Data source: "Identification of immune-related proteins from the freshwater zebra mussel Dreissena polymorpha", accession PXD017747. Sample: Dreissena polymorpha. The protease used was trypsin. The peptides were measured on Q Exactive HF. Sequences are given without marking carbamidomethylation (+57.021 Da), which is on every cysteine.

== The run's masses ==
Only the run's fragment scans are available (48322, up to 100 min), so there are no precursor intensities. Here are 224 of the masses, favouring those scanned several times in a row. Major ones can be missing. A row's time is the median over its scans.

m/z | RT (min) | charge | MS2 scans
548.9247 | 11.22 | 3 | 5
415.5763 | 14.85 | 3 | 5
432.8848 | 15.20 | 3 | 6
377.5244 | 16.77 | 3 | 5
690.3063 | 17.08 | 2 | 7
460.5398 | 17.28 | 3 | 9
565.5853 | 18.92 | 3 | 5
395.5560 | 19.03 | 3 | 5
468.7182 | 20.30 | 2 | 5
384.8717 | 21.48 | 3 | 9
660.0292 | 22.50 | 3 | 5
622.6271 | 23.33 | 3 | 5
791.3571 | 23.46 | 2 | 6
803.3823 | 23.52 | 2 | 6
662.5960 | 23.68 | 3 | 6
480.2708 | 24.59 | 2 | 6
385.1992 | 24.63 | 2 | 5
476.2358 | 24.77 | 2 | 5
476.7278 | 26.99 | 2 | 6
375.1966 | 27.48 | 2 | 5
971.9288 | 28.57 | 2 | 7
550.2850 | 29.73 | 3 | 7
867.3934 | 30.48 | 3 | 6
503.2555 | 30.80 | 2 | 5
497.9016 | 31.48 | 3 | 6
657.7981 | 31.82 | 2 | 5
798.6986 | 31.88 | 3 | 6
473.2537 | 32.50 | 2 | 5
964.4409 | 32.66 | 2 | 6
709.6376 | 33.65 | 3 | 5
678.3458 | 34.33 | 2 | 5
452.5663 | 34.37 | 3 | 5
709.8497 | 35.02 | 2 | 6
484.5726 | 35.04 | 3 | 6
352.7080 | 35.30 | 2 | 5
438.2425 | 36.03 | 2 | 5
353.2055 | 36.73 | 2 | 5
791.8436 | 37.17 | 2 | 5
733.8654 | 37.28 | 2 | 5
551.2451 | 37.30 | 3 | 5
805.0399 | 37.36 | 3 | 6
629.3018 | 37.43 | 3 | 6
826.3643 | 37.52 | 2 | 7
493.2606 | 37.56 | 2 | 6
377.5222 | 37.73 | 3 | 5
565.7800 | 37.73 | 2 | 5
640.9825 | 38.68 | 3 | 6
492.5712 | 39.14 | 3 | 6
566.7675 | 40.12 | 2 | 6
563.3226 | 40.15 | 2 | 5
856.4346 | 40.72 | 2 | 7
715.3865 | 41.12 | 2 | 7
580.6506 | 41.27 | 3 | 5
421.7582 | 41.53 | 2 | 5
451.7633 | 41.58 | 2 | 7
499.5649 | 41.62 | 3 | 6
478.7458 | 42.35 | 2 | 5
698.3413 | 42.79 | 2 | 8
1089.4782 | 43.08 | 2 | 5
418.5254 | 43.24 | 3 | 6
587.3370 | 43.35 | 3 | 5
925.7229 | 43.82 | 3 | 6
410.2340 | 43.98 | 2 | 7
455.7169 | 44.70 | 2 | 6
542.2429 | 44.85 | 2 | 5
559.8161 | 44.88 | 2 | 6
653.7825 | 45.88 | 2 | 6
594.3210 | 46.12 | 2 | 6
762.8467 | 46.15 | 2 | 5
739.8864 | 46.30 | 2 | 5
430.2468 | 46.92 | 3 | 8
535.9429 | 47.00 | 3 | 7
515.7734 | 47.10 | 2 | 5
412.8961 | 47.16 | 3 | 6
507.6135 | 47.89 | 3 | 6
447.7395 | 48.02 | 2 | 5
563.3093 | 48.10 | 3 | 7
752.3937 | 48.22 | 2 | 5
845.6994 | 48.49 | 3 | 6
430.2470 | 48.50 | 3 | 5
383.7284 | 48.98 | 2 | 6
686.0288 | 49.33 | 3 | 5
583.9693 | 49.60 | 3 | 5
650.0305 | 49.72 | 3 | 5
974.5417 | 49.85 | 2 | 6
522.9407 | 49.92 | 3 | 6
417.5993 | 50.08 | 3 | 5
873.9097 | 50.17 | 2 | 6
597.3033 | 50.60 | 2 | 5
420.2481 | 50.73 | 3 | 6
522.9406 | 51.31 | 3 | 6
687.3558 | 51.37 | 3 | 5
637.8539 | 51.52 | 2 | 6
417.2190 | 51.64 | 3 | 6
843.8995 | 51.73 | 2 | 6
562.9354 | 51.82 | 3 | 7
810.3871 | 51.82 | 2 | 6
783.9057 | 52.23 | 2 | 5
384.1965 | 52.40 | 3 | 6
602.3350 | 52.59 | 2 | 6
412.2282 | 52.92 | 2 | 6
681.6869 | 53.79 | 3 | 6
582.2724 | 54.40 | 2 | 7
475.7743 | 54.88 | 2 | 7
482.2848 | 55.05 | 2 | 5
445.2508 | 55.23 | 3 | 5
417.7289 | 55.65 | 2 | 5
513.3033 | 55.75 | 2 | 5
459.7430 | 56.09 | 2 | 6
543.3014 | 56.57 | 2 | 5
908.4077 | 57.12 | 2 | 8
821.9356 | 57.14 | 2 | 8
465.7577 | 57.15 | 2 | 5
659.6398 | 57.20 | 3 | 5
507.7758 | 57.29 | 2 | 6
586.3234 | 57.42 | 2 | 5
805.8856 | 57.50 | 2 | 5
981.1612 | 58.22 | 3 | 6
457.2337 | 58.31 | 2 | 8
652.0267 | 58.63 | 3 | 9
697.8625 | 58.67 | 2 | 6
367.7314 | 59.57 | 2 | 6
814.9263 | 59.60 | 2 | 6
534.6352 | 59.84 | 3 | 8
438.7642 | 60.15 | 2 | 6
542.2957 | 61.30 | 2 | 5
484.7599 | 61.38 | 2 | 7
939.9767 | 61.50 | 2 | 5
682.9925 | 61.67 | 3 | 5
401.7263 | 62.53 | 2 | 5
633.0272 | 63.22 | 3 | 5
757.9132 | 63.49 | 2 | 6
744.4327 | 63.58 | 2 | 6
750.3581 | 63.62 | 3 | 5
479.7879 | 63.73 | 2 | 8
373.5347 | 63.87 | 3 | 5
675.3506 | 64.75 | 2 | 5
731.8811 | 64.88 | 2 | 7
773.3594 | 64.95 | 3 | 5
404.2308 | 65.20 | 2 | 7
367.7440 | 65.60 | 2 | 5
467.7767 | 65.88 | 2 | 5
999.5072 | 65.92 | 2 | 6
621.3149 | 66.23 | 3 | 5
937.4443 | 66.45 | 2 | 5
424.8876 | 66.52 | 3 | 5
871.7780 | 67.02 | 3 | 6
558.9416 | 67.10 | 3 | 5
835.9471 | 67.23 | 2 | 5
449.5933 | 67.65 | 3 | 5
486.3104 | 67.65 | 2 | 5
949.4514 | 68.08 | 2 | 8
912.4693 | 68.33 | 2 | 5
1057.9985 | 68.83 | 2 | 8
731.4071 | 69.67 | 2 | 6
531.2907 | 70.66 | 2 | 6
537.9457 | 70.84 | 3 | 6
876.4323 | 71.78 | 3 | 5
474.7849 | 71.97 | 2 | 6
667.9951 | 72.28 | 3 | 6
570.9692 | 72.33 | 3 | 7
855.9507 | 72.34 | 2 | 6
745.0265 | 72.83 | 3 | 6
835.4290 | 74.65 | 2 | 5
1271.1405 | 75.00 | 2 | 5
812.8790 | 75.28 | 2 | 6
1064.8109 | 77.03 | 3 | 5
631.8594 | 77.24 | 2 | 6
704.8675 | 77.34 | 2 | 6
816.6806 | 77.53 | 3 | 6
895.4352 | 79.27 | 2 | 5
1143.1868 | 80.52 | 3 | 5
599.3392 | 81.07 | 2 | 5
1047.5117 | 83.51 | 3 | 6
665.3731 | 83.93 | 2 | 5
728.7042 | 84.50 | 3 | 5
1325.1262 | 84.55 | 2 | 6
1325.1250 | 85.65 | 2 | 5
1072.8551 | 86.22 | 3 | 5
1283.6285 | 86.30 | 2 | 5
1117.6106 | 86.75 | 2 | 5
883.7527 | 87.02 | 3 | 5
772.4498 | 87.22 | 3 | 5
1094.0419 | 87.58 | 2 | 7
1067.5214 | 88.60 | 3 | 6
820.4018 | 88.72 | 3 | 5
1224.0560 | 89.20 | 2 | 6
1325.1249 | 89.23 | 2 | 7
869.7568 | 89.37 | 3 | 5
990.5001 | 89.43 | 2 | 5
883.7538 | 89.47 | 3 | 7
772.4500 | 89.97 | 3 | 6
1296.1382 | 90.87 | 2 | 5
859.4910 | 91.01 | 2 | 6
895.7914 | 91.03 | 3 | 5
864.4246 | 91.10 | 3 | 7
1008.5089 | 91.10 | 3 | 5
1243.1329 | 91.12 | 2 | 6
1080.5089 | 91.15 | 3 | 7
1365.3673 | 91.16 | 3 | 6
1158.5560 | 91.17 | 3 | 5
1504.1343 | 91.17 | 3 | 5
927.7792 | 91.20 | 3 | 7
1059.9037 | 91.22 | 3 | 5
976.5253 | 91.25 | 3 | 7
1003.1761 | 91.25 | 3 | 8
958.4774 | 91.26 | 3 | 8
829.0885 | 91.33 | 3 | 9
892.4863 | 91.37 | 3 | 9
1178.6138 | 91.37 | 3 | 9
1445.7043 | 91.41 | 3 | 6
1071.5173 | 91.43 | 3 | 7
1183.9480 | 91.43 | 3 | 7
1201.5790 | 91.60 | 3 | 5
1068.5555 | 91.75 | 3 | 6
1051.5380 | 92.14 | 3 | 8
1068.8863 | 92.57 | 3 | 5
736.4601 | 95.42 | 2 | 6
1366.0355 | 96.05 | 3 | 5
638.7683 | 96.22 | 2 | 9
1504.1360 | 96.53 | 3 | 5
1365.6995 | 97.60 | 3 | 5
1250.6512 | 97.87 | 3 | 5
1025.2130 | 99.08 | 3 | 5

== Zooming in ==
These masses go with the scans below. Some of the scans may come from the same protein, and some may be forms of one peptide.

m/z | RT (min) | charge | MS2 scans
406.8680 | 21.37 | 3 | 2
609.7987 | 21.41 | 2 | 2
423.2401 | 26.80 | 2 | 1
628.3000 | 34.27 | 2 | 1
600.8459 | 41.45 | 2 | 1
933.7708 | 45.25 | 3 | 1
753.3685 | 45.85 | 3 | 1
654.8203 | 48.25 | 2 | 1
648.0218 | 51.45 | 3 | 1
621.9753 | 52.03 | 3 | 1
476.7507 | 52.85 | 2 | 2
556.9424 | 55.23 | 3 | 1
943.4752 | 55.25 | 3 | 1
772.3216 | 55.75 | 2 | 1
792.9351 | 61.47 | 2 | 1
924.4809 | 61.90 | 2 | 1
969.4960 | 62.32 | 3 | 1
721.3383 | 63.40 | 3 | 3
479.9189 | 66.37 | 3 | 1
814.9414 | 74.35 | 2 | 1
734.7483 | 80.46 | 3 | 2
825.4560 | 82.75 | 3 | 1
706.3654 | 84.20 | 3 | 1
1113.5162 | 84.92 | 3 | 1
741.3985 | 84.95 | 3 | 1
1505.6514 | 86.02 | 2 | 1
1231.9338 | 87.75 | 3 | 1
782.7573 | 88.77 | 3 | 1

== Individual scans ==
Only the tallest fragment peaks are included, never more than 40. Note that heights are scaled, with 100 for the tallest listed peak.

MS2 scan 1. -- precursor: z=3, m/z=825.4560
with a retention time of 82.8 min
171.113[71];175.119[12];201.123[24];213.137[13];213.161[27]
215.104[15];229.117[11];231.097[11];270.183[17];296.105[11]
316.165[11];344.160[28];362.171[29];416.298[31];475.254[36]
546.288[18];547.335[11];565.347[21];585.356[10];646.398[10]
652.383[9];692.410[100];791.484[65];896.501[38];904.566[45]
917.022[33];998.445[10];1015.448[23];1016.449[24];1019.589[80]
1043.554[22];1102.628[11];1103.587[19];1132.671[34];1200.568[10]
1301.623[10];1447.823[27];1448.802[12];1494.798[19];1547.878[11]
Peptide call: VAVTENGEKVDSLLDLVFELRK
Chance of being right: 90%
Source protein: Uncharacterized protein (DPMN_083583, A0A9D3YCU6)
Peaks accounted for:
y5: 692.410
y8: 1019.589
b2: 171.113
y6: 791.484
y7: 904.566
int(DLVF): 475.254
y9: 1132.671
y3: 416.298
y12: 1447.823
int(LV): 213.161
int(VT): 201.123
y18-18^2: 1043.554
b3: 270.183
int(VD): 215.104
int(LD): 229.117
int(TE): 231.097

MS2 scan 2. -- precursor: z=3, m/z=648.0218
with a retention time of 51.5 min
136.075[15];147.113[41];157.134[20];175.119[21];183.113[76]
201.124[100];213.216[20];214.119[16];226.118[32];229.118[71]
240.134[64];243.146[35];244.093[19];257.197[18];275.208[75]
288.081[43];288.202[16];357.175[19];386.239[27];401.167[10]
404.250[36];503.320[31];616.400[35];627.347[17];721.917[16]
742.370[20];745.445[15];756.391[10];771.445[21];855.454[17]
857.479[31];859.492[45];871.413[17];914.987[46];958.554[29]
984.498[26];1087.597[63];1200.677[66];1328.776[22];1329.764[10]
Peptide call: LDGDVNKLEVNELVEKK
Chance of being right: 99%
Source protein: Fibrinogen C-terminal domain-containing protein (DPMN_186126, A0A9D4DLQ6)
Peaks accounted for:
a2: 201.124
y2: 275.208
b2: 229.118
y10: 1200.677
y9: 1087.597
y16^2: 914.987
y7: 859.492
int(DGD): 288.081
y1: 147.113
y3: 404.250
int(NK): 243.146
y5: 616.400
y15^2: 857.479
y4: 503.320
y8: 958.554
y3-18: 386.239
b9: 984.498
y11: 1328.776
y13^2: 771.445
b7: 742.370
int(NE): 244.093
int(NEL): 357.175
y2-18: 257.197
b8: 855.454
int(VN): 214.119
y12^2: 721.917
y6: 745.445
b4: 401.167

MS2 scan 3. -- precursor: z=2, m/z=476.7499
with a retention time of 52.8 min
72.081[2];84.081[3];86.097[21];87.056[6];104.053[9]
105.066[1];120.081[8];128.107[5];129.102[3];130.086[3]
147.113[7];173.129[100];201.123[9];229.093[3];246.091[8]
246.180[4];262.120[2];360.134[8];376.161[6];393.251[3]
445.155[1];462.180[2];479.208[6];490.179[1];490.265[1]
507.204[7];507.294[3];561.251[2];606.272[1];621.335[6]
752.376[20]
Peptide call: SIMNNFVK
Chance of being right: 99%
Source protein: Uncharacterized protein (DPMN_128618, A0A9D4H3H2)
Peaks accounted for:
a2: 173.129
L/I immonium: 86.097
y6: 752.376
b2: 201.123
M immonium: 104.053
int(MNN): 360.134
F immonium: 120.081
int(MN): 246.091
int(MNNF): 507.204
y1: 147.113
y5: 621.335
N immonium: 87.056
int(NNF): 376.161
y2: 246.180
int(NN): 229.093
y1-17: 130.086
y4: 507.294
K-17 immonium: 84.081
y3: 393.251
y1-18: 129.102
int(NF): 262.120
V immonium: 72.081
y4-17: 490.265

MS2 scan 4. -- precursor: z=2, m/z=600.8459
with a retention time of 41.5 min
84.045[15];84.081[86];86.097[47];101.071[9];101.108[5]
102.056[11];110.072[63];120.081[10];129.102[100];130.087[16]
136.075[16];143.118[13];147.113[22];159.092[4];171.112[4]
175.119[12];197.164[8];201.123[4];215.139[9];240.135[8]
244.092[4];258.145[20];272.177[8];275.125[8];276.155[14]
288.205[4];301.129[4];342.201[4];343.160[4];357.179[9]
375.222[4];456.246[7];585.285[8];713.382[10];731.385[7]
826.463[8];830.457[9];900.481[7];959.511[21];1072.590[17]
Peptide call: KLEVNELVEK
Chance of being right: 99%
Source protein: Fibrinogen C-terminal domain-containing protein (DPMN_186126, A0A9D4DLQ6)
Peaks accounted for:
y1-18: 129.102
K-17 immonium: 84.081
L/I immonium: 86.097
y1: 147.113
y8: 959.511
y2-18: 258.145
y9: 1072.590
y1-17: 130.087
E-18 immonium: 84.045
y2: 276.155
E immonium: 102.056
b6: 713.382
y7: 830.457
int(NEL): 357.179
b7: 826.463
y6: 731.385
int(LEVN): 456.246
a1: 101.108
int(EVN): 343.160
int(LEV): 342.201
y3: 375.222

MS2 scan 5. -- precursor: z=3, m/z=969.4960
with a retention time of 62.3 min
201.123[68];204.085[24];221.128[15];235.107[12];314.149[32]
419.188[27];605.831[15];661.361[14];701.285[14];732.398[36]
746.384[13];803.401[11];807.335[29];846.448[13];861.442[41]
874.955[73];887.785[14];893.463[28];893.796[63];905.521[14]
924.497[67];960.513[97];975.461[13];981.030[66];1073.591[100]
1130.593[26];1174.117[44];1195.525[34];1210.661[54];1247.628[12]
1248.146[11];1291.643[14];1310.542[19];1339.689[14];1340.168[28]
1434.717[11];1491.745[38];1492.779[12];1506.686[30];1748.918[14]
Peptide call: EVPSFSNGQIVGTVGSHHIVEASGLAASR
Chance of being right: 99%
Source protein: Uncharacterized protein (DPMN_140398, A0A9D4GAD2)
Peaks accounted for:
y11: 1073.591
y10: 960.513
y18^2: 874.955
a2: 201.123
y19^2: 924.497
y20^2: 981.030
y27^3+i: 893.796
y12: 1210.661
y24^2: 1174.117
y9: 861.442
y15: 1491.745
y8: 732.398
y27^3: 893.463
y23^2: 1130.593
y12^2: 605.831
y7: 661.361
y27^2: 1339.689
y18: 1748.918
y15^2: 746.384
y17^2: 846.448
int(SF): 235.107
y25^2: 1247.628
y14: 1434.717

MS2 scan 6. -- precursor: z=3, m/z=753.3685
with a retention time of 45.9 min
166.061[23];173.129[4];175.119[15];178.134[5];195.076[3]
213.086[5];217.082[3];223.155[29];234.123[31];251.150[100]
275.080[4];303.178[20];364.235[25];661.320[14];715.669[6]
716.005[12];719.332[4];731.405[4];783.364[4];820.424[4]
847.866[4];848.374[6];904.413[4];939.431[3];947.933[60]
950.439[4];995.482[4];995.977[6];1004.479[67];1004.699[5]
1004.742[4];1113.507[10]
Peptide call: LHISIEEDSERESLTSEQR
Chance of being right: 99%
Source protein: Uncharacterized protein (DPMN_083583, A0A9D3YCU6)
Peaks accounted for:
b2: 251.150
y17^2: 1004.479
y16^2: 947.933
a2: 223.155
b3: 364.235
y2: 303.178
y1: 175.119
y11^2: 661.320
y18^3+i: 716.005
y17-18^2+i: 995.977
y18^3: 715.669
y14^2+i: 848.374
y15^2: 904.413
y17-18^2: 995.482
y14^2: 847.866
y7: 820.424
y13^2: 783.364
y16-17^2: 939.431
int(SE): 217.082

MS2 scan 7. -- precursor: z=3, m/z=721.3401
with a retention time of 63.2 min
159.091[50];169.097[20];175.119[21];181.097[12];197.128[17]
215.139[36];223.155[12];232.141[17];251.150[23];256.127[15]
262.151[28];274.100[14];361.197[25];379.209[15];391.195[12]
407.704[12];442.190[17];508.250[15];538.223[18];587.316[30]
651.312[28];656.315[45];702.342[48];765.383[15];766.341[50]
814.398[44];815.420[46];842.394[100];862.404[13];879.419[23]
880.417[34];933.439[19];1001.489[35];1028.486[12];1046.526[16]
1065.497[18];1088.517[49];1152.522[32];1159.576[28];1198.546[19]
Peptide call: HLQYGGWPASGEIDIM[Oxidation]ESR
Chance of being right: 99%
Source protein: GH16 domain-containing protein (DPMN_188878, A0A9D4DRI8)
Peaks accounted for:
b7: 842.394
W immonium: 159.091
y6: 766.341
y10-64: 1088.517
y6-64: 702.342
b6: 656.315
a7: 814.398
y9-64: 1001.489
y10: 1152.522
y5-64: 587.316
y2: 262.151
y5: 651.312
b3-18: 361.197
b2: 251.150
y7: 879.419
y1: 175.119
int(PA): 169.097
y9: 1065.497
y4: 538.223
b3: 379.209
int(PAS): 256.127
y7-17: 862.404
a2: 223.155
y3: 391.195

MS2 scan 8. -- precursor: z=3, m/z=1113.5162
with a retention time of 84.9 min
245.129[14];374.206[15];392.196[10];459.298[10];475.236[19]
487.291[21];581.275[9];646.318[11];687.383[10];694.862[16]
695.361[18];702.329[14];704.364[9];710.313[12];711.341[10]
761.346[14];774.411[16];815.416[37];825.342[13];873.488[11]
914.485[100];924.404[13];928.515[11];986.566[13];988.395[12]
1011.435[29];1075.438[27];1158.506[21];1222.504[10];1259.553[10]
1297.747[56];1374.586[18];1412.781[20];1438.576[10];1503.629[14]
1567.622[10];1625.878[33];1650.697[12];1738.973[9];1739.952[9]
Peptide call: no peptide assigned

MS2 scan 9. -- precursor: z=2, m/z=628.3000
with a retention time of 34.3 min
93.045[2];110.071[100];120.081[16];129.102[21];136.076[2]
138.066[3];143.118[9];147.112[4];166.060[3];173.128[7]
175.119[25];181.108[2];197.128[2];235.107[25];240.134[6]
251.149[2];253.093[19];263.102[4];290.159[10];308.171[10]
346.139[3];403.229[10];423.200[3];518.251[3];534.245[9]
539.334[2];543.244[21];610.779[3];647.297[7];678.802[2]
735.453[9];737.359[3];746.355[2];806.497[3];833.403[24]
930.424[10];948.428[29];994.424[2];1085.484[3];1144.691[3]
Peptide call: GLHDSVEDIDR
Chance of being right: 99%
Source protein: Uncharacterized protein (DPMN_083583, A0A9D3YCU6)
Peaks accounted for:
H immonium: 110.071
y8: 948.428
y1: 175.119
y7: 833.403
y9^2: 543.244
int(HD): 253.093
y3: 403.229
b3: 308.171
b3-18: 290.159
y8-18: 930.424
a2: 143.118
y9-18^2: 534.245
y5: 647.297
y4: 518.251
y9: 1085.484
b4: 423.200
int(LH): 251.149

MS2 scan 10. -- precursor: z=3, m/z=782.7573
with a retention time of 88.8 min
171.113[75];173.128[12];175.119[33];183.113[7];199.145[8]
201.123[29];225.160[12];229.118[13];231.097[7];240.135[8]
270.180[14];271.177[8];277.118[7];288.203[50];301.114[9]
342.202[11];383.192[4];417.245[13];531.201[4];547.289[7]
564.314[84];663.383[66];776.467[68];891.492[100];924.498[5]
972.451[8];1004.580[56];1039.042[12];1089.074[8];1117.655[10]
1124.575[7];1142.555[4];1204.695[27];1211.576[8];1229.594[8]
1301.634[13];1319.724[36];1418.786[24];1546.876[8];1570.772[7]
Relative to scan 1, the neutral mass is about 128.10 Da lighter. Recurring here: scan 1's b2 and b3. Shifted by that mass: scan 1's y3 to 288.203 (y2 here), y5 to 564.314 (y4 here), y6 to 663.383 (y5 here), y7 to 776.467 (y6 here), y8 to 891.492 (y7 here).
Peptide call: VAVTENGEKVDSLLDLVFELR
Chance of being right: 99%
Source protein: Uncharacterized protein (DPMN_083583, A0A9D3YCU6)
Peaks accounted for:
y7: 891.492
y4: 564.314
b2: 171.113
y6: 776.467
y5: 663.383
y8: 1004.580
y2: 288.203
y11: 1319.724
y1: 175.119
int(VT): 201.123
y10: 1204.695
y12: 1418.786
b3: 270.180
y3: 417.245
int(LD): 229.118
int(VT-28): 173.128
y18^2: 1039.042
int(LLD): 342.202
y9: 1117.655
int(ENG): 301.114
b12: 1229.594
y2-17: 271.177
y13: 1546.876
b12-18: 1211.576
int(FE): 277.118
y4-17: 547.289
int(TE): 231.097
b15: 1570.772
int(VT-18): 183.113
b11: 1142.555

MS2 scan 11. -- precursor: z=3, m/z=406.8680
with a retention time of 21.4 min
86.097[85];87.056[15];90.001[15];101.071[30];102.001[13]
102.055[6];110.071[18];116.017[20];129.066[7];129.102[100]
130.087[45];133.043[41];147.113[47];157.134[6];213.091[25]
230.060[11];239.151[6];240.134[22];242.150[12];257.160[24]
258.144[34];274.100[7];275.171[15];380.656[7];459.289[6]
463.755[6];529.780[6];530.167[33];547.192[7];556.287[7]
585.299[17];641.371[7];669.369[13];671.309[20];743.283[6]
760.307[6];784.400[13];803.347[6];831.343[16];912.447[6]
Peptide call: CDDRVNALQK
Chance of being right: 99%
Source protein: Fibrinogen C-terminal domain-containing protein (DPMN_186126, A0A9D4DLQ6)
Peaks accounted for:
y1-18: 129.102
L/I immonium: 86.097
y1: 147.113
y1-17: 130.087
a1: 133.043
y2-17: 258.144
b4-17: 530.167
Q immonium: 101.071
y2-18: 257.160
b7: 831.343
y2: 275.171
N immonium: 87.056
int(LQ): 242.150
b6^2: 380.656
b4^2: 274.100
b4: 547.192
y9^2: 529.780
b6: 760.307
a7: 803.347
b6-17: 743.283
y8-17^2: 463.755
y4: 459.289

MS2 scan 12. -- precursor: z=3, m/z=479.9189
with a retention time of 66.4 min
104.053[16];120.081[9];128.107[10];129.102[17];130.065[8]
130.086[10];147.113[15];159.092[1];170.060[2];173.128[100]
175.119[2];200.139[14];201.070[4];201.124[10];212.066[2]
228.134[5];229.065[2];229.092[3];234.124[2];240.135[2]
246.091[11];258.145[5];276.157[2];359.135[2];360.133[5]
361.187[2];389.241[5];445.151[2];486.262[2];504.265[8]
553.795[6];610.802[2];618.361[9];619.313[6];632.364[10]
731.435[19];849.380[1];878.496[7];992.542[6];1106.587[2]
Compared with scan 3, the neutral mass is about 485.25 Da heavier. Recurring here: that scan's b2 and y1. Shifted by that mass: scan 3's y2 to 731.435 (y6 here), y3 to 878.496 (y7 here), y4 to 992.542 (y8 here), y5 to 1106.587 (y9 here).
Peptide call: SIMNNFVKDLEK
Chance of being right: 99%
Source protein: Uncharacterized protein (DPMN_128618, A0A9D4H3H2)
Peaks accounted for:
a2: 173.128
y6: 731.435
y1-18: 129.102
M immonium: 104.053
y1: 147.113
int(MN): 246.091
b2: 201.124
y1-17: 130.086
y5: 632.364
F immonium: 120.081
y4: 504.265
y7: 878.496
y8: 992.542
y10^2: 619.313
y9^2: 553.795
int(MNN): 360.133
y2-18: 258.145
y3: 389.241
int(NN): 229.092
y9: 1106.587
y2: 276.157
int(NFV): 361.187
y4-18: 486.262
y10-17^2: 610.802

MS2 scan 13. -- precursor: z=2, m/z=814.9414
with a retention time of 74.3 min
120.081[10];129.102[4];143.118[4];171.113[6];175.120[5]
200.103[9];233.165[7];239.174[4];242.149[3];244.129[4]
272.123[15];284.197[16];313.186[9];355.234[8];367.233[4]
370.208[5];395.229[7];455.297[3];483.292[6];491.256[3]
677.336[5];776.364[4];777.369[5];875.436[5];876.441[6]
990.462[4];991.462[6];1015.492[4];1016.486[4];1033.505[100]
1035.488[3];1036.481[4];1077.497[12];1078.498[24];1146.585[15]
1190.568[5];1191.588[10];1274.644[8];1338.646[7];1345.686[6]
Peptide call: GIIAQLPTSAWGTGTR
Chance of being right: 99%
Source protein: Uncharacterized protein (DPMN_140398, A0A9D4GAD2)
Peaks accounted for:
y10: 1033.505
b3: 284.197
y11: 1146.585
int(IAQ): 313.186
int(AQ): 200.103
b4: 355.234
y12: 1274.644
b2: 171.113
b5: 483.292
y13: 1345.686
y1: 175.120
y6: 677.336
y10-17: 1016.486
y10-18: 1015.492
a2: 143.118
int(QL): 242.149
y5: 491.256
a5: 455.297

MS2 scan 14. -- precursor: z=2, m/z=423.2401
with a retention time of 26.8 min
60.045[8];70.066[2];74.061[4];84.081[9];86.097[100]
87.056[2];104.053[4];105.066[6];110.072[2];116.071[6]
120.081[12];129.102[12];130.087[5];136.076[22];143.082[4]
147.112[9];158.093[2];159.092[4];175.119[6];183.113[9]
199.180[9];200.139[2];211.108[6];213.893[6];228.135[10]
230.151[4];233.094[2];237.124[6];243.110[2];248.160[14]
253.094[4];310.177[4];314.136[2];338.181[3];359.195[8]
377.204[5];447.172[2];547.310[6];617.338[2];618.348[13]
Peptide call: LNAGIETK
Chance of being right: 85%
Alternative assignments: none of these, probability 15%
Source protein: Fibrinogen C-terminal domain-containing protein (DPMN_186126, A0A9D4DLQ6)
Peaks accounted for:
L/I immonium: 86.097
y2: 248.160
y6: 618.348
y1-18: 129.102
b2: 228.135
K-17 immonium: 84.081
y1: 147.112
y3-18: 359.195
y5: 547.310
b2-17: 211.108
y3: 377.204
y1-17: 130.087
T immonium: 74.061
y2-18: 230.151
b4-18: 338.181
N immonium: 87.056
int(NAG): 243.110
a2: 200.139

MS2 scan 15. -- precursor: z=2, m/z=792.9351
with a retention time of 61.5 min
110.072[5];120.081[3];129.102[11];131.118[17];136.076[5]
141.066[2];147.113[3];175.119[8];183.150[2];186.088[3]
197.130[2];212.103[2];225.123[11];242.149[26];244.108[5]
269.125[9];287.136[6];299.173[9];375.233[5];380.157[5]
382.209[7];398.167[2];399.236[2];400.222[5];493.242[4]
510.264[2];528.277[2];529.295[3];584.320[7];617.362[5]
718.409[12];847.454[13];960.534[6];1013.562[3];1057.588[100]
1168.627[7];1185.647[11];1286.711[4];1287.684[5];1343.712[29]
Peptide call: LQGTQPIETLETVR
Chance of being right: 99%
Source protein: E1 ubiquitin-activating enzyme (DPMN_121144, A0A9D4JP70)
Peaks accounted for:
y9: 1057.588
y12: 1343.712
b2: 242.149
y7: 847.454
y6: 718.409
b2-17: 225.123
y10: 1185.647
int(QGT-18): 269.125
b3: 299.173
y1: 175.119
y10-17: 1168.627
b4-18: 382.209
y10-18^2: 584.320
int(QGT): 287.136
y8: 960.534
y3: 375.233
b4: 400.222
y5: 617.362
y11: 1286.711
int(QG): 186.088
y9^2: 529.295
b5: 528.277
b5-18: 510.264

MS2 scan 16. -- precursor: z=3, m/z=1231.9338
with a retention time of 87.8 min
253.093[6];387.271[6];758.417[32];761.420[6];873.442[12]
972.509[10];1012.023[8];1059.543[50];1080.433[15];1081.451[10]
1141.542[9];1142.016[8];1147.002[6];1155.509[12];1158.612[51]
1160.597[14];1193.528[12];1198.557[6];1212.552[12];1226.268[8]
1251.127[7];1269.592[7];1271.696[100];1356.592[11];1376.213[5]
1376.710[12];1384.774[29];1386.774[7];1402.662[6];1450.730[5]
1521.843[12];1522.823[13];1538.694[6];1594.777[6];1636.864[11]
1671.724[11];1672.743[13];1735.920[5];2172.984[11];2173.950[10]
Peptide call: TDGSFSNSFHLYSLDWTVDHIIVSVDNQEVLR
Chance of being right: 99%
Source protein: GH16 domain-containing protein (DPMN_188878, A0A9D4DRI8)
Peaks accounted for:
y11: 1271.696
y10: 1158.612
y9: 1059.543
y6: 758.417
y12: 1384.774
b10: 1080.433
y20-18^2: 1160.597
y7: 873.442
y13: 1521.843
b20^2: 1155.509
b11: 1193.528
y23^2+i: 1376.710
b19: 2172.984
b12: 1356.592
b15: 1671.724
y14: 1636.864
y8: 972.509
p-17^3: 1226.268
y17^2: 1012.023
y21^2: 1251.127
y13^2: 761.420
b25-17^2: 1402.662
b20-17^2: 1147.002
int(DH): 253.093
b14-18: 1538.694
y3: 387.271
y23^2: 1376.213
y15: 1735.920

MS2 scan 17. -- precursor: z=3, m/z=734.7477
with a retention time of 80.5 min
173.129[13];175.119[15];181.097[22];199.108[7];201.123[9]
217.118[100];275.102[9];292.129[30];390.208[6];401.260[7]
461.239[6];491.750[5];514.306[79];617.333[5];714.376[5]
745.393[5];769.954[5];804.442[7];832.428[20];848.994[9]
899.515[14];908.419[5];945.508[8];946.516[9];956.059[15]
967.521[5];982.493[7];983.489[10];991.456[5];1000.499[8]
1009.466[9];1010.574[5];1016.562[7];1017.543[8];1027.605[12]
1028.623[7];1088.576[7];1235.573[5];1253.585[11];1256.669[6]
Peptide call: YQLTGTALVIDPEFRPLLR
Chance of being right: 90%
Source protein: Uncharacterized protein (DPMN_128618, A0A9D4H3H2)
Peaks accounted for:
y8^2: 514.306
b2: 292.129
y1: 175.119
y17^2: 956.059
y16^2: 899.515
y8: 1027.605
y15^2: 848.994
b2-17: 275.102
y6^2: 401.260
y13^2: 769.954
y8-17: 1010.574

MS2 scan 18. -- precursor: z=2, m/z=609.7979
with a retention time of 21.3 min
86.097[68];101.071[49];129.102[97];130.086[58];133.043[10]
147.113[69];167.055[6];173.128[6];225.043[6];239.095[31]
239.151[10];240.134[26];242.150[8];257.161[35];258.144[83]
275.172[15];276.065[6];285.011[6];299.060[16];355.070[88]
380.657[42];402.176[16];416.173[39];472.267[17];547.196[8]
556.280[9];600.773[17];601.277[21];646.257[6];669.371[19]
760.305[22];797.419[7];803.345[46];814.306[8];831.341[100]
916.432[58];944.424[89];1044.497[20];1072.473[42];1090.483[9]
The same neutral mass as scan 11, in a different charge state and at about the same time. The peaks in common include that scan's b4, b6, b6^2, b7, y1 and y2.
Peptide call: CDDRVNALQK
Chance of being right: 99%
Source protein: Fibrinogen C-terminal domain-containing protein (DPMN_186126, A0A9D4DLQ6)
Peaks accounted for:
b7: 831.341
y1-18: 129.102
b8: 944.424
y2-17: 258.144
y1: 147.113
L/I immonium: 86.097
y1-17: 130.086
a8: 916.432
Q immonium: 101.071
a7: 803.345
b6^2: 380.657
b9: 1072.473
b7^2: 416.173
y2-18: 257.161
b6: 760.305
p-17^2: 601.277
y8^2: 472.267
y2: 275.172
a1: 133.043
b7-17: 814.306
int(LQ): 242.150
b4: 547.196
b5: 646.257
b2: 276.065

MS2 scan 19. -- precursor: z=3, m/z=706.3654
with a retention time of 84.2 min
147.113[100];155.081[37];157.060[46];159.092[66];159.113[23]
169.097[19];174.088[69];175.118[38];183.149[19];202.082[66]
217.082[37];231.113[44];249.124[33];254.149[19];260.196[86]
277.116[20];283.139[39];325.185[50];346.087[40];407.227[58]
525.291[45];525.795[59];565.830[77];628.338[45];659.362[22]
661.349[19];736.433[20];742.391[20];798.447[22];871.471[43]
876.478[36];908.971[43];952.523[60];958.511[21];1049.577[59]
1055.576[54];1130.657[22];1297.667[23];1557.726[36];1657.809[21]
Peptide call: NSVDDDILDIRLEVMELK
Chance of being right: 90%
Source protein: Fibrinogen C-terminal domain-containing protein (DPMN_186126, A0A9D4DLQ6)
Peaks accounted for:
y1: 147.113
y2: 260.196
y9^2: 565.830
a2: 174.088
b2: 202.082
y15^2: 908.971
int(DDD): 346.087
b3-18: 283.139
y9: 1130.657
y16^2: 958.511
y12^2: 736.433

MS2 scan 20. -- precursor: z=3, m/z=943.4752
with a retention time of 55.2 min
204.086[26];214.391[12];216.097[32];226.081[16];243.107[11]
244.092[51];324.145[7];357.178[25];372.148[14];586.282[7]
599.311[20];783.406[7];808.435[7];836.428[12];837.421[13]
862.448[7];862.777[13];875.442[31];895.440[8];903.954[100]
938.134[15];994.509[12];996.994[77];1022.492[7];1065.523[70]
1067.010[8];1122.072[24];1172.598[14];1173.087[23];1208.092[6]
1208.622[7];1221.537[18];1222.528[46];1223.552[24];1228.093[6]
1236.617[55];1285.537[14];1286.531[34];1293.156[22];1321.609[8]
Peptide call: NEIGATLHWGPSPSQNRWELTHAAR
Chance of being right: 90%
Source protein: GH16 domain-containing protein (DPMN_188878, A0A9D4DRI8)
Peaks accounted for:
y16^2: 903.954
y17^2: 996.994
y18^2: 1065.523
y22^2: 1236.617
b2: 244.092
a2: 216.097
y15^2: 875.442
b3: 357.178
y19^2: 1122.072
y23^2: 1293.156
b2-18: 226.081
y20^2: 1172.598
y23^3+i: 862.777
b8: 836.428
a9: 994.509
int(QN): 243.107
y16-17^2: 895.440
a8: 808.435
b9: 1022.492
y23^3: 862.448
y13^2: 783.406
b6: 586.282
int(HW): 324.145
y21^2: 1208.092
y22-17^2: 1228.093

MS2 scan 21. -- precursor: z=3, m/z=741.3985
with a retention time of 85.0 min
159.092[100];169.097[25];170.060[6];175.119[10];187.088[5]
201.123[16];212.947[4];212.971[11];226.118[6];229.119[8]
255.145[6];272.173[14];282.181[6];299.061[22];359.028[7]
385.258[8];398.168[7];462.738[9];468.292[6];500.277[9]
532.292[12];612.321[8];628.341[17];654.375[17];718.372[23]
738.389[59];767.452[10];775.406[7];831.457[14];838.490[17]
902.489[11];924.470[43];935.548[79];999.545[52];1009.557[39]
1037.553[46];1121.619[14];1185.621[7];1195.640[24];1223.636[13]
Peptide call: ARIPQGDWIWPAIWM[Oxidation]LPR
Chance of being right: 99%
Source protein: GH16 domain-containing protein (DPMN_188878, A0A9D4DRI8)
Peaks accounted for:
W immonium: 159.092
y8-64: 935.548
b7: 738.389
y8: 999.545
b9: 1037.553
b8: 924.470
a9: 1009.557
int(PA): 169.097
a10: 1195.640
y5: 718.372
y7-64: 838.490
y5-64: 654.375
y2: 272.173
y6: 831.457
b10: 1223.636
y4: 532.292
y7: 902.489
y6-64: 767.452
y1: 175.119
b8^2: 462.738
y8^2: 500.277
y3: 385.258
b10^2: 612.321
y9: 1185.621
int(PQGD): 398.168
int(PQ): 226.118
int(PAI): 282.181
y4-64: 468.292
y2-17: 255.145

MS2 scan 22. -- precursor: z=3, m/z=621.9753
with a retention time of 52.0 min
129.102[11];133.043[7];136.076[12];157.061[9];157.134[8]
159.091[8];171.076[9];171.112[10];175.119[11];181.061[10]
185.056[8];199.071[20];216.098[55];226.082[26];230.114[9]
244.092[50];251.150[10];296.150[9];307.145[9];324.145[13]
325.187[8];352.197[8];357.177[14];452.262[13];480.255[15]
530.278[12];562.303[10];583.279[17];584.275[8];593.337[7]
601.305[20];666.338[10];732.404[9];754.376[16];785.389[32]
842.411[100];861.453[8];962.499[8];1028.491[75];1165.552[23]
Against scan 20, the neutral mass is about 964.50 Da lighter. The peaks in common include scan 20's b2 and b3. Moved by the same mass, divided by the ion's charge: that scan's y18^2 to 583.279 (y10^2 here), y22^2 to 754.376 (y14^2 here).
Peptide call: NEIGATLHWGPSPSQNR
Chance of being right: 99%
Source protein: GH16 domain-containing protein (DPMN_188878, A0A9D4DRI8)
Peaks accounted for:
y8: 842.411
y9: 1028.491
a2: 216.098
b2: 244.092
y7: 785.389
b2-18: 226.082
y10: 1165.552
y5: 601.305
y10^2: 583.279
y14^2: 754.376
b3: 357.177
int(HW): 324.145
y1: 175.119
int(IG): 171.112
int(LH): 251.150
int(GAT): 230.114
int(HW-28): 296.150
W immonium: 159.091
y5-17: 584.275
int(TLH): 352.197

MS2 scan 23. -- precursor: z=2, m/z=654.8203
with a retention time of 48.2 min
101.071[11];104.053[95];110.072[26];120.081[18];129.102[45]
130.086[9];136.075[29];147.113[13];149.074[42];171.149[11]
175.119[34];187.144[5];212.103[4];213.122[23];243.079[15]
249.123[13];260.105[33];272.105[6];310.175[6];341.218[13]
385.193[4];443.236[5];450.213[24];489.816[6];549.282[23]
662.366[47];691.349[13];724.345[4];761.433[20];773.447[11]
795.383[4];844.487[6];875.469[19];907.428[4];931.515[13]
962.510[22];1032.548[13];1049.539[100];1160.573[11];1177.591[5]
Peptide call: MQSSNVLVSGMR
Chance of being right: 90%
Source protein: E1 ubiquitin-activating enzyme (DPMN_121144, A0A9D4JP70)
Peaks accounted for:
y10: 1049.539
M immonium: 104.053
y6: 662.366
y1: 175.119
b2: 260.105
y4: 450.213
y5: 549.282
y9: 962.510
y7: 761.433
y8: 875.469
b2-17: 243.079
Q immonium: 101.071
y11-17: 1160.573
y11: 1177.591

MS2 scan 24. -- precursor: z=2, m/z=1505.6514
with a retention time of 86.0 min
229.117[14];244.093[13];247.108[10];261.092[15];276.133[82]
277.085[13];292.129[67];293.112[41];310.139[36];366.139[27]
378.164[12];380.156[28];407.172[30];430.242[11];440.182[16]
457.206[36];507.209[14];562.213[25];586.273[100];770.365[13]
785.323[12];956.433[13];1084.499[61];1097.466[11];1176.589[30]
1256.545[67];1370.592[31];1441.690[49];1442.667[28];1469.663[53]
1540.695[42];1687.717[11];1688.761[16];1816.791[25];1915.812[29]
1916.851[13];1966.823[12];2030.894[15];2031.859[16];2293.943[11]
Peptide call: NEWRPSWQGDNVAM[Oxidation]EVDYVEMFQY picked at isotope +1
Chance of being right: 99%
Source protein: GH16 domain-containing protein (DPMN_188878, A0A9D4DRI8)
Peaks accounted for:
b4: 586.273
int(FQ): 276.133
y2-18: 292.129
b10: 1256.545
b8: 1084.499
b12: 1469.663
b13: 1540.695
y2-17: 293.112
y3: 457.206
y2: 310.139
b11: 1370.592
int(MFQ): 407.172
b16: 1915.812
b15: 1816.791
y3-17: 440.182
int(EM): 261.092
b17: 2030.894
int(EVDY): 507.209
int(EV): 229.117
b2: 244.093
b7: 956.433
int(M[Oxidation]E): 277.085
b6: 770.365
int(VDY): 378.164
b18^2: 1097.466
b14: 1687.717

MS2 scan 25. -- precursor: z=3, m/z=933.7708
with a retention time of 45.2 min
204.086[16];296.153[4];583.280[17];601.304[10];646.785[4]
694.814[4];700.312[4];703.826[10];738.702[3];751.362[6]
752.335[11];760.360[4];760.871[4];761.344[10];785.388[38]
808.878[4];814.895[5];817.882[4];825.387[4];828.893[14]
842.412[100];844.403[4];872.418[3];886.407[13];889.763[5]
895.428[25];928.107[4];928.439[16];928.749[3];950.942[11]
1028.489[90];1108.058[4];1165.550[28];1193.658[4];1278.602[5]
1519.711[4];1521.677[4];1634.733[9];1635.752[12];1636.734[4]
Compared with scan 22, the neutral mass is about 935.39 Da heavier. The peaks in common include scan 22's y5, y7, y8, y9, y10 and y10^2.
Peptide call: DPSGNDHGRNEIGATLHWGPSPSQNR
Chance of being right: 90%
Source protein: GH16 domain-containing protein (DPMN_188878, A0A9D4DRI8)
Peaks accounted for:
y8: 842.412
y9: 1028.489
y7: 785.388
y10: 1165.550
y25^3: 895.428
y10^2: 583.280
b17^2: 886.407
b15-18^2: 752.335
b15^2: 761.344
y5: 601.304
b16: 1634.733
b16^2: 817.882
b12^2: 646.785
p-17^3: 928.107
b15: 1521.677
b16-18^2: 808.878
y8-17: 825.387

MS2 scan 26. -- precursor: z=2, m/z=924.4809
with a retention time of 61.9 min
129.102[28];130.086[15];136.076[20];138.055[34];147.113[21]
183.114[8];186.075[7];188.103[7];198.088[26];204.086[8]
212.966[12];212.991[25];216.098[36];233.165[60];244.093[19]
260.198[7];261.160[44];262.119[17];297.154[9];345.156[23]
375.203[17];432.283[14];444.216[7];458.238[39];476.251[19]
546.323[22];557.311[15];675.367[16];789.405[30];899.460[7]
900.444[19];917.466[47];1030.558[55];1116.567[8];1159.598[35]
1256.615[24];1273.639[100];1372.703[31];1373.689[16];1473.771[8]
Peptide call: LFNTVNEIQNENTALK
Chance of being right: 99%
Source protein: Fibrinogen C-terminal domain-containing protein (DPMN_186126, A0A9D4DLQ6)
Peaks accounted for:
y11: 1273.639
a2: 233.165
y9: 1030.558
y8: 917.466
b2: 261.160
b4-18: 458.238
int(NT): 216.098
y10: 1159.598
y12: 1372.703
y7: 789.405
y1-18: 129.102
int(NT-18): 198.088
y11-17: 1256.615
y5: 546.323
y1: 147.113
b4: 476.251
int(NE): 244.093
y8-17: 900.444
b3: 375.203
int(FN): 262.119
y6: 675.367
y1-17: 130.086
b5-18: 557.311
y4: 432.283
y13: 1473.771
y2: 260.198
y8-18: 899.460
int(NT-28): 188.103

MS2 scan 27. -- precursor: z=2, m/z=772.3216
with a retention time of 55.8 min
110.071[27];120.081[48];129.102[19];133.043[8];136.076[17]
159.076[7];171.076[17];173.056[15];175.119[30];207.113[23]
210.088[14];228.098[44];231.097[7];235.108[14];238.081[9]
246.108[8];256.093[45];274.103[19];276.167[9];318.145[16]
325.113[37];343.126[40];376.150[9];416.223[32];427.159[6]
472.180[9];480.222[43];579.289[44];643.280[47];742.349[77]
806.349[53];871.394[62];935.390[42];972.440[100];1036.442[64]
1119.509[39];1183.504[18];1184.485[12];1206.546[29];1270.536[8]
Peptide call: DGTSFTEYYGM[Oxidation]TR
Chance of being right: 99%
Source protein: Uncharacterized protein (DPMN_128618, A0A9D4H3H2)
Peaks accounted for:
y8-64: 972.440
y6-64: 742.349
y8: 1036.442
y7-64: 871.394
y6: 806.349
F immonium: 120.081
y5: 643.280
b3-18: 256.093
y5-64: 579.289
y4: 480.222
y7: 935.390
b4-18: 343.126
y9-64: 1119.509
y4-64: 416.223
y1: 175.119
y10-64: 1206.546
int(SF-28): 207.113
b3: 274.103
y9: 1183.504
Y immonium: 136.076
b2: 173.056
int(SF): 235.108
y2: 276.167
y10: 1270.536
a3: 246.108
int(GT): 159.076
int(TE): 231.097

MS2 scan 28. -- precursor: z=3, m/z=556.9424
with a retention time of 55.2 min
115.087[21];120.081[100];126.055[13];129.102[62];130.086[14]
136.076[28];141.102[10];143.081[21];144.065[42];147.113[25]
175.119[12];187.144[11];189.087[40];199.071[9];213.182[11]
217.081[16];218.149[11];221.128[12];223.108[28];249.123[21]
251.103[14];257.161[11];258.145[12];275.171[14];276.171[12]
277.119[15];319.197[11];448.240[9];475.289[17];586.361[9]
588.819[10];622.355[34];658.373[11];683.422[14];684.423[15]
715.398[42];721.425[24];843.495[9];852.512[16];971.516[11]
Peptide call: DTFEGEFKGPIETAK
Chance of being right: 99%
Source protein: E1 ubiquitin-activating enzyme (DPMN_121144, A0A9D4JP70)
Peaks accounted for:
F immonium: 120.081
y1-18: 129.102
y7: 715.398
a2: 189.087
y1: 147.113
b2: 217.081
y1-17: 130.086
y2: 218.149
y3: 319.197
y6: 658.373
y11^2: 588.819
y4: 448.240
b2-18: 199.071
y8: 843.495

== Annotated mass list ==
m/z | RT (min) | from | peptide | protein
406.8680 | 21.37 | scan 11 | CDDRVNALQK | Fibrinogen C-terminal domain-containing protein (A0A9D4DLQ6)
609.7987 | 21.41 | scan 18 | CDDRVNALQK | Fibrinogen C-terminal domain-containing protein (A0A9D4DLQ6)
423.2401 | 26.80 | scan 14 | LNAGIETK | Fibrinogen C-terminal domain-containing protein (A0A9D4DLQ6)
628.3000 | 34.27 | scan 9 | GLHDSVEDIDR | Uncharacterized protein (A0A9D3YCU6)
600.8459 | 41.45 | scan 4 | KLEVNELVEK | Fibrinogen C-terminal domain-containing protein (A0A9D4DLQ6)
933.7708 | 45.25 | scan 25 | DPSGNDHGRNEIGATLHWGPSPSQNR | GH16 domain-containing protein (A0A9D4DRI8)
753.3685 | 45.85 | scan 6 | LHISIEEDSERESLTSEQR | Uncharacterized protein (A0A9D3YCU6)
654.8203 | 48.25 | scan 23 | MQSSNVLVSGMR | E1 ubiquitin-activating enzyme (A0A9D4JP70)
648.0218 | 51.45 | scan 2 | LDGDVNKLEVNELVEKK | Fibrinogen C-terminal domain-containing protein (A0A9D4DLQ6)
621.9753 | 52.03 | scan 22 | NEIGATLHWGPSPSQNR | GH16 domain-containing protein (A0A9D4DRI8)
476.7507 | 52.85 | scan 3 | SIMNNFVK | Uncharacterized protein (A0A9D4H3H2)
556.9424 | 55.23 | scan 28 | DTFEGEFKGPIETAK | E1 ubiquitin-activating enzyme (A0A9D4JP70)
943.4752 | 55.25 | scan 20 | NEIGATLHWGPSPSQNRWELTHAAR | GH16 domain-containing protein (A0A9D4DRI8)
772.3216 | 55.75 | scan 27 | DGTSFTEYYGM[Oxidation]TR | Uncharacterized protein (A0A9D4H3H2)
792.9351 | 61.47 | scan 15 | LQGTQPIETLETVR | E1 ubiquitin-activating enzyme (A0A9D4JP70)
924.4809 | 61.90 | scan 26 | LFNTVNEIQNENTALK | Fibrinogen C-terminal domain-containing protein (A0A9D4DLQ6)
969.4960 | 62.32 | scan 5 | EVPSFSNGQIVGTVGSHHIVEASGLAASR | Uncharacterized protein (A0A9D4GAD2)
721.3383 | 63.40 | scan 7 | HLQYGGWPASGEIDIM[Oxidation]ESR | GH16 domain-containing protein (A0A9D4DRI8)
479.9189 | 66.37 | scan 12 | SIMNNFVKDLEK | Uncharacterized protein (A0A9D4H3H2)
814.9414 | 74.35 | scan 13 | GIIAQLPTSAWGTGTR | Uncharacterized protein (A0A9D4GAD2)
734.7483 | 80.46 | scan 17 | YQLTGTALVIDPEFRPLLR | Uncharacterized protein (A0A9D4H3H2)
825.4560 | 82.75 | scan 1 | VAVTENGEKVDSLLDLVFELRK | Uncharacterized protein (A0A9D3YCU6)
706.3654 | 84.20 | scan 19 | NSVDDDILDIRLEVMELK | Fibrinogen C-terminal domain-containing protein (A0A9D4DLQ6)
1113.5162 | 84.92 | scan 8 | no label | -
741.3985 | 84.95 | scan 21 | ARIPQGDWIWPAIWM[Oxidation]LPR | GH16 domain-containing protein (A0A9D4DRI8)
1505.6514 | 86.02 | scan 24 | NEWRPSWQGDNVAM[Oxidation]EVDYVEMFQY picked at isotope +1 | GH16 domain-containing protein (A0A9D4DRI8)
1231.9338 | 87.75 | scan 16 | TDGSFSNSFHLYSLDWTVDHIIVSVDNQEVLR | GH16 domain-containing protein (A0A9D4DRI8)
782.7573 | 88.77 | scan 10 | VAVTENGEKVDSLLDLVFELR | Uncharacterized protein (A0A9D3YCU6)

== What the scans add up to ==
- Scans 1, 6, 9 and 10: 4 peptides of Uncharacterized protein (DPMN_083583, A0A9D3YCU6). These scans cover residues 9-30, 208-218 and 345-363 of its 552 residues.
- Scans 2, 4, 11, 14, 18, 19 and 26: 6 peptides of Fibrinogen C-terminal domain-containing protein (DPMN_186126, A0A9D4DLQ6). These scans cover residues 40-57, 105-120, 141-148, 214-230 and 254-263 of its 658 residues.
- Scans 3, 12, 17 and 27: 4 peptides of Uncharacterized protein (DPMN_128618, A0A9D4H3H2). These scans cover residues 32-44 and 47-77 of its 83 residues.
- Scans 5 and 13: 2 peptides of Uncharacterized protein (DPMN_140398, A0A9D4GAD2). These scans cover residues 27-55 and 183-198 of its 301 residues.
- Scans 7, 16, 20, 21, 22, 24 and 25: 7 peptides of GH16 domain-containing protein (DPMN_188878, A0A9D4DRI8). These scans cover residues 266-302, 309-374 and 450-473 of its 473 residues.
- Scans 15, 23 and 28: 3 peptides of E1 ubiquitin-activating enzyme (DPMN_121144, A0A9D4JP70). These scans cover residues 63-74, 642-656 and 671-684 of its 1047 residues.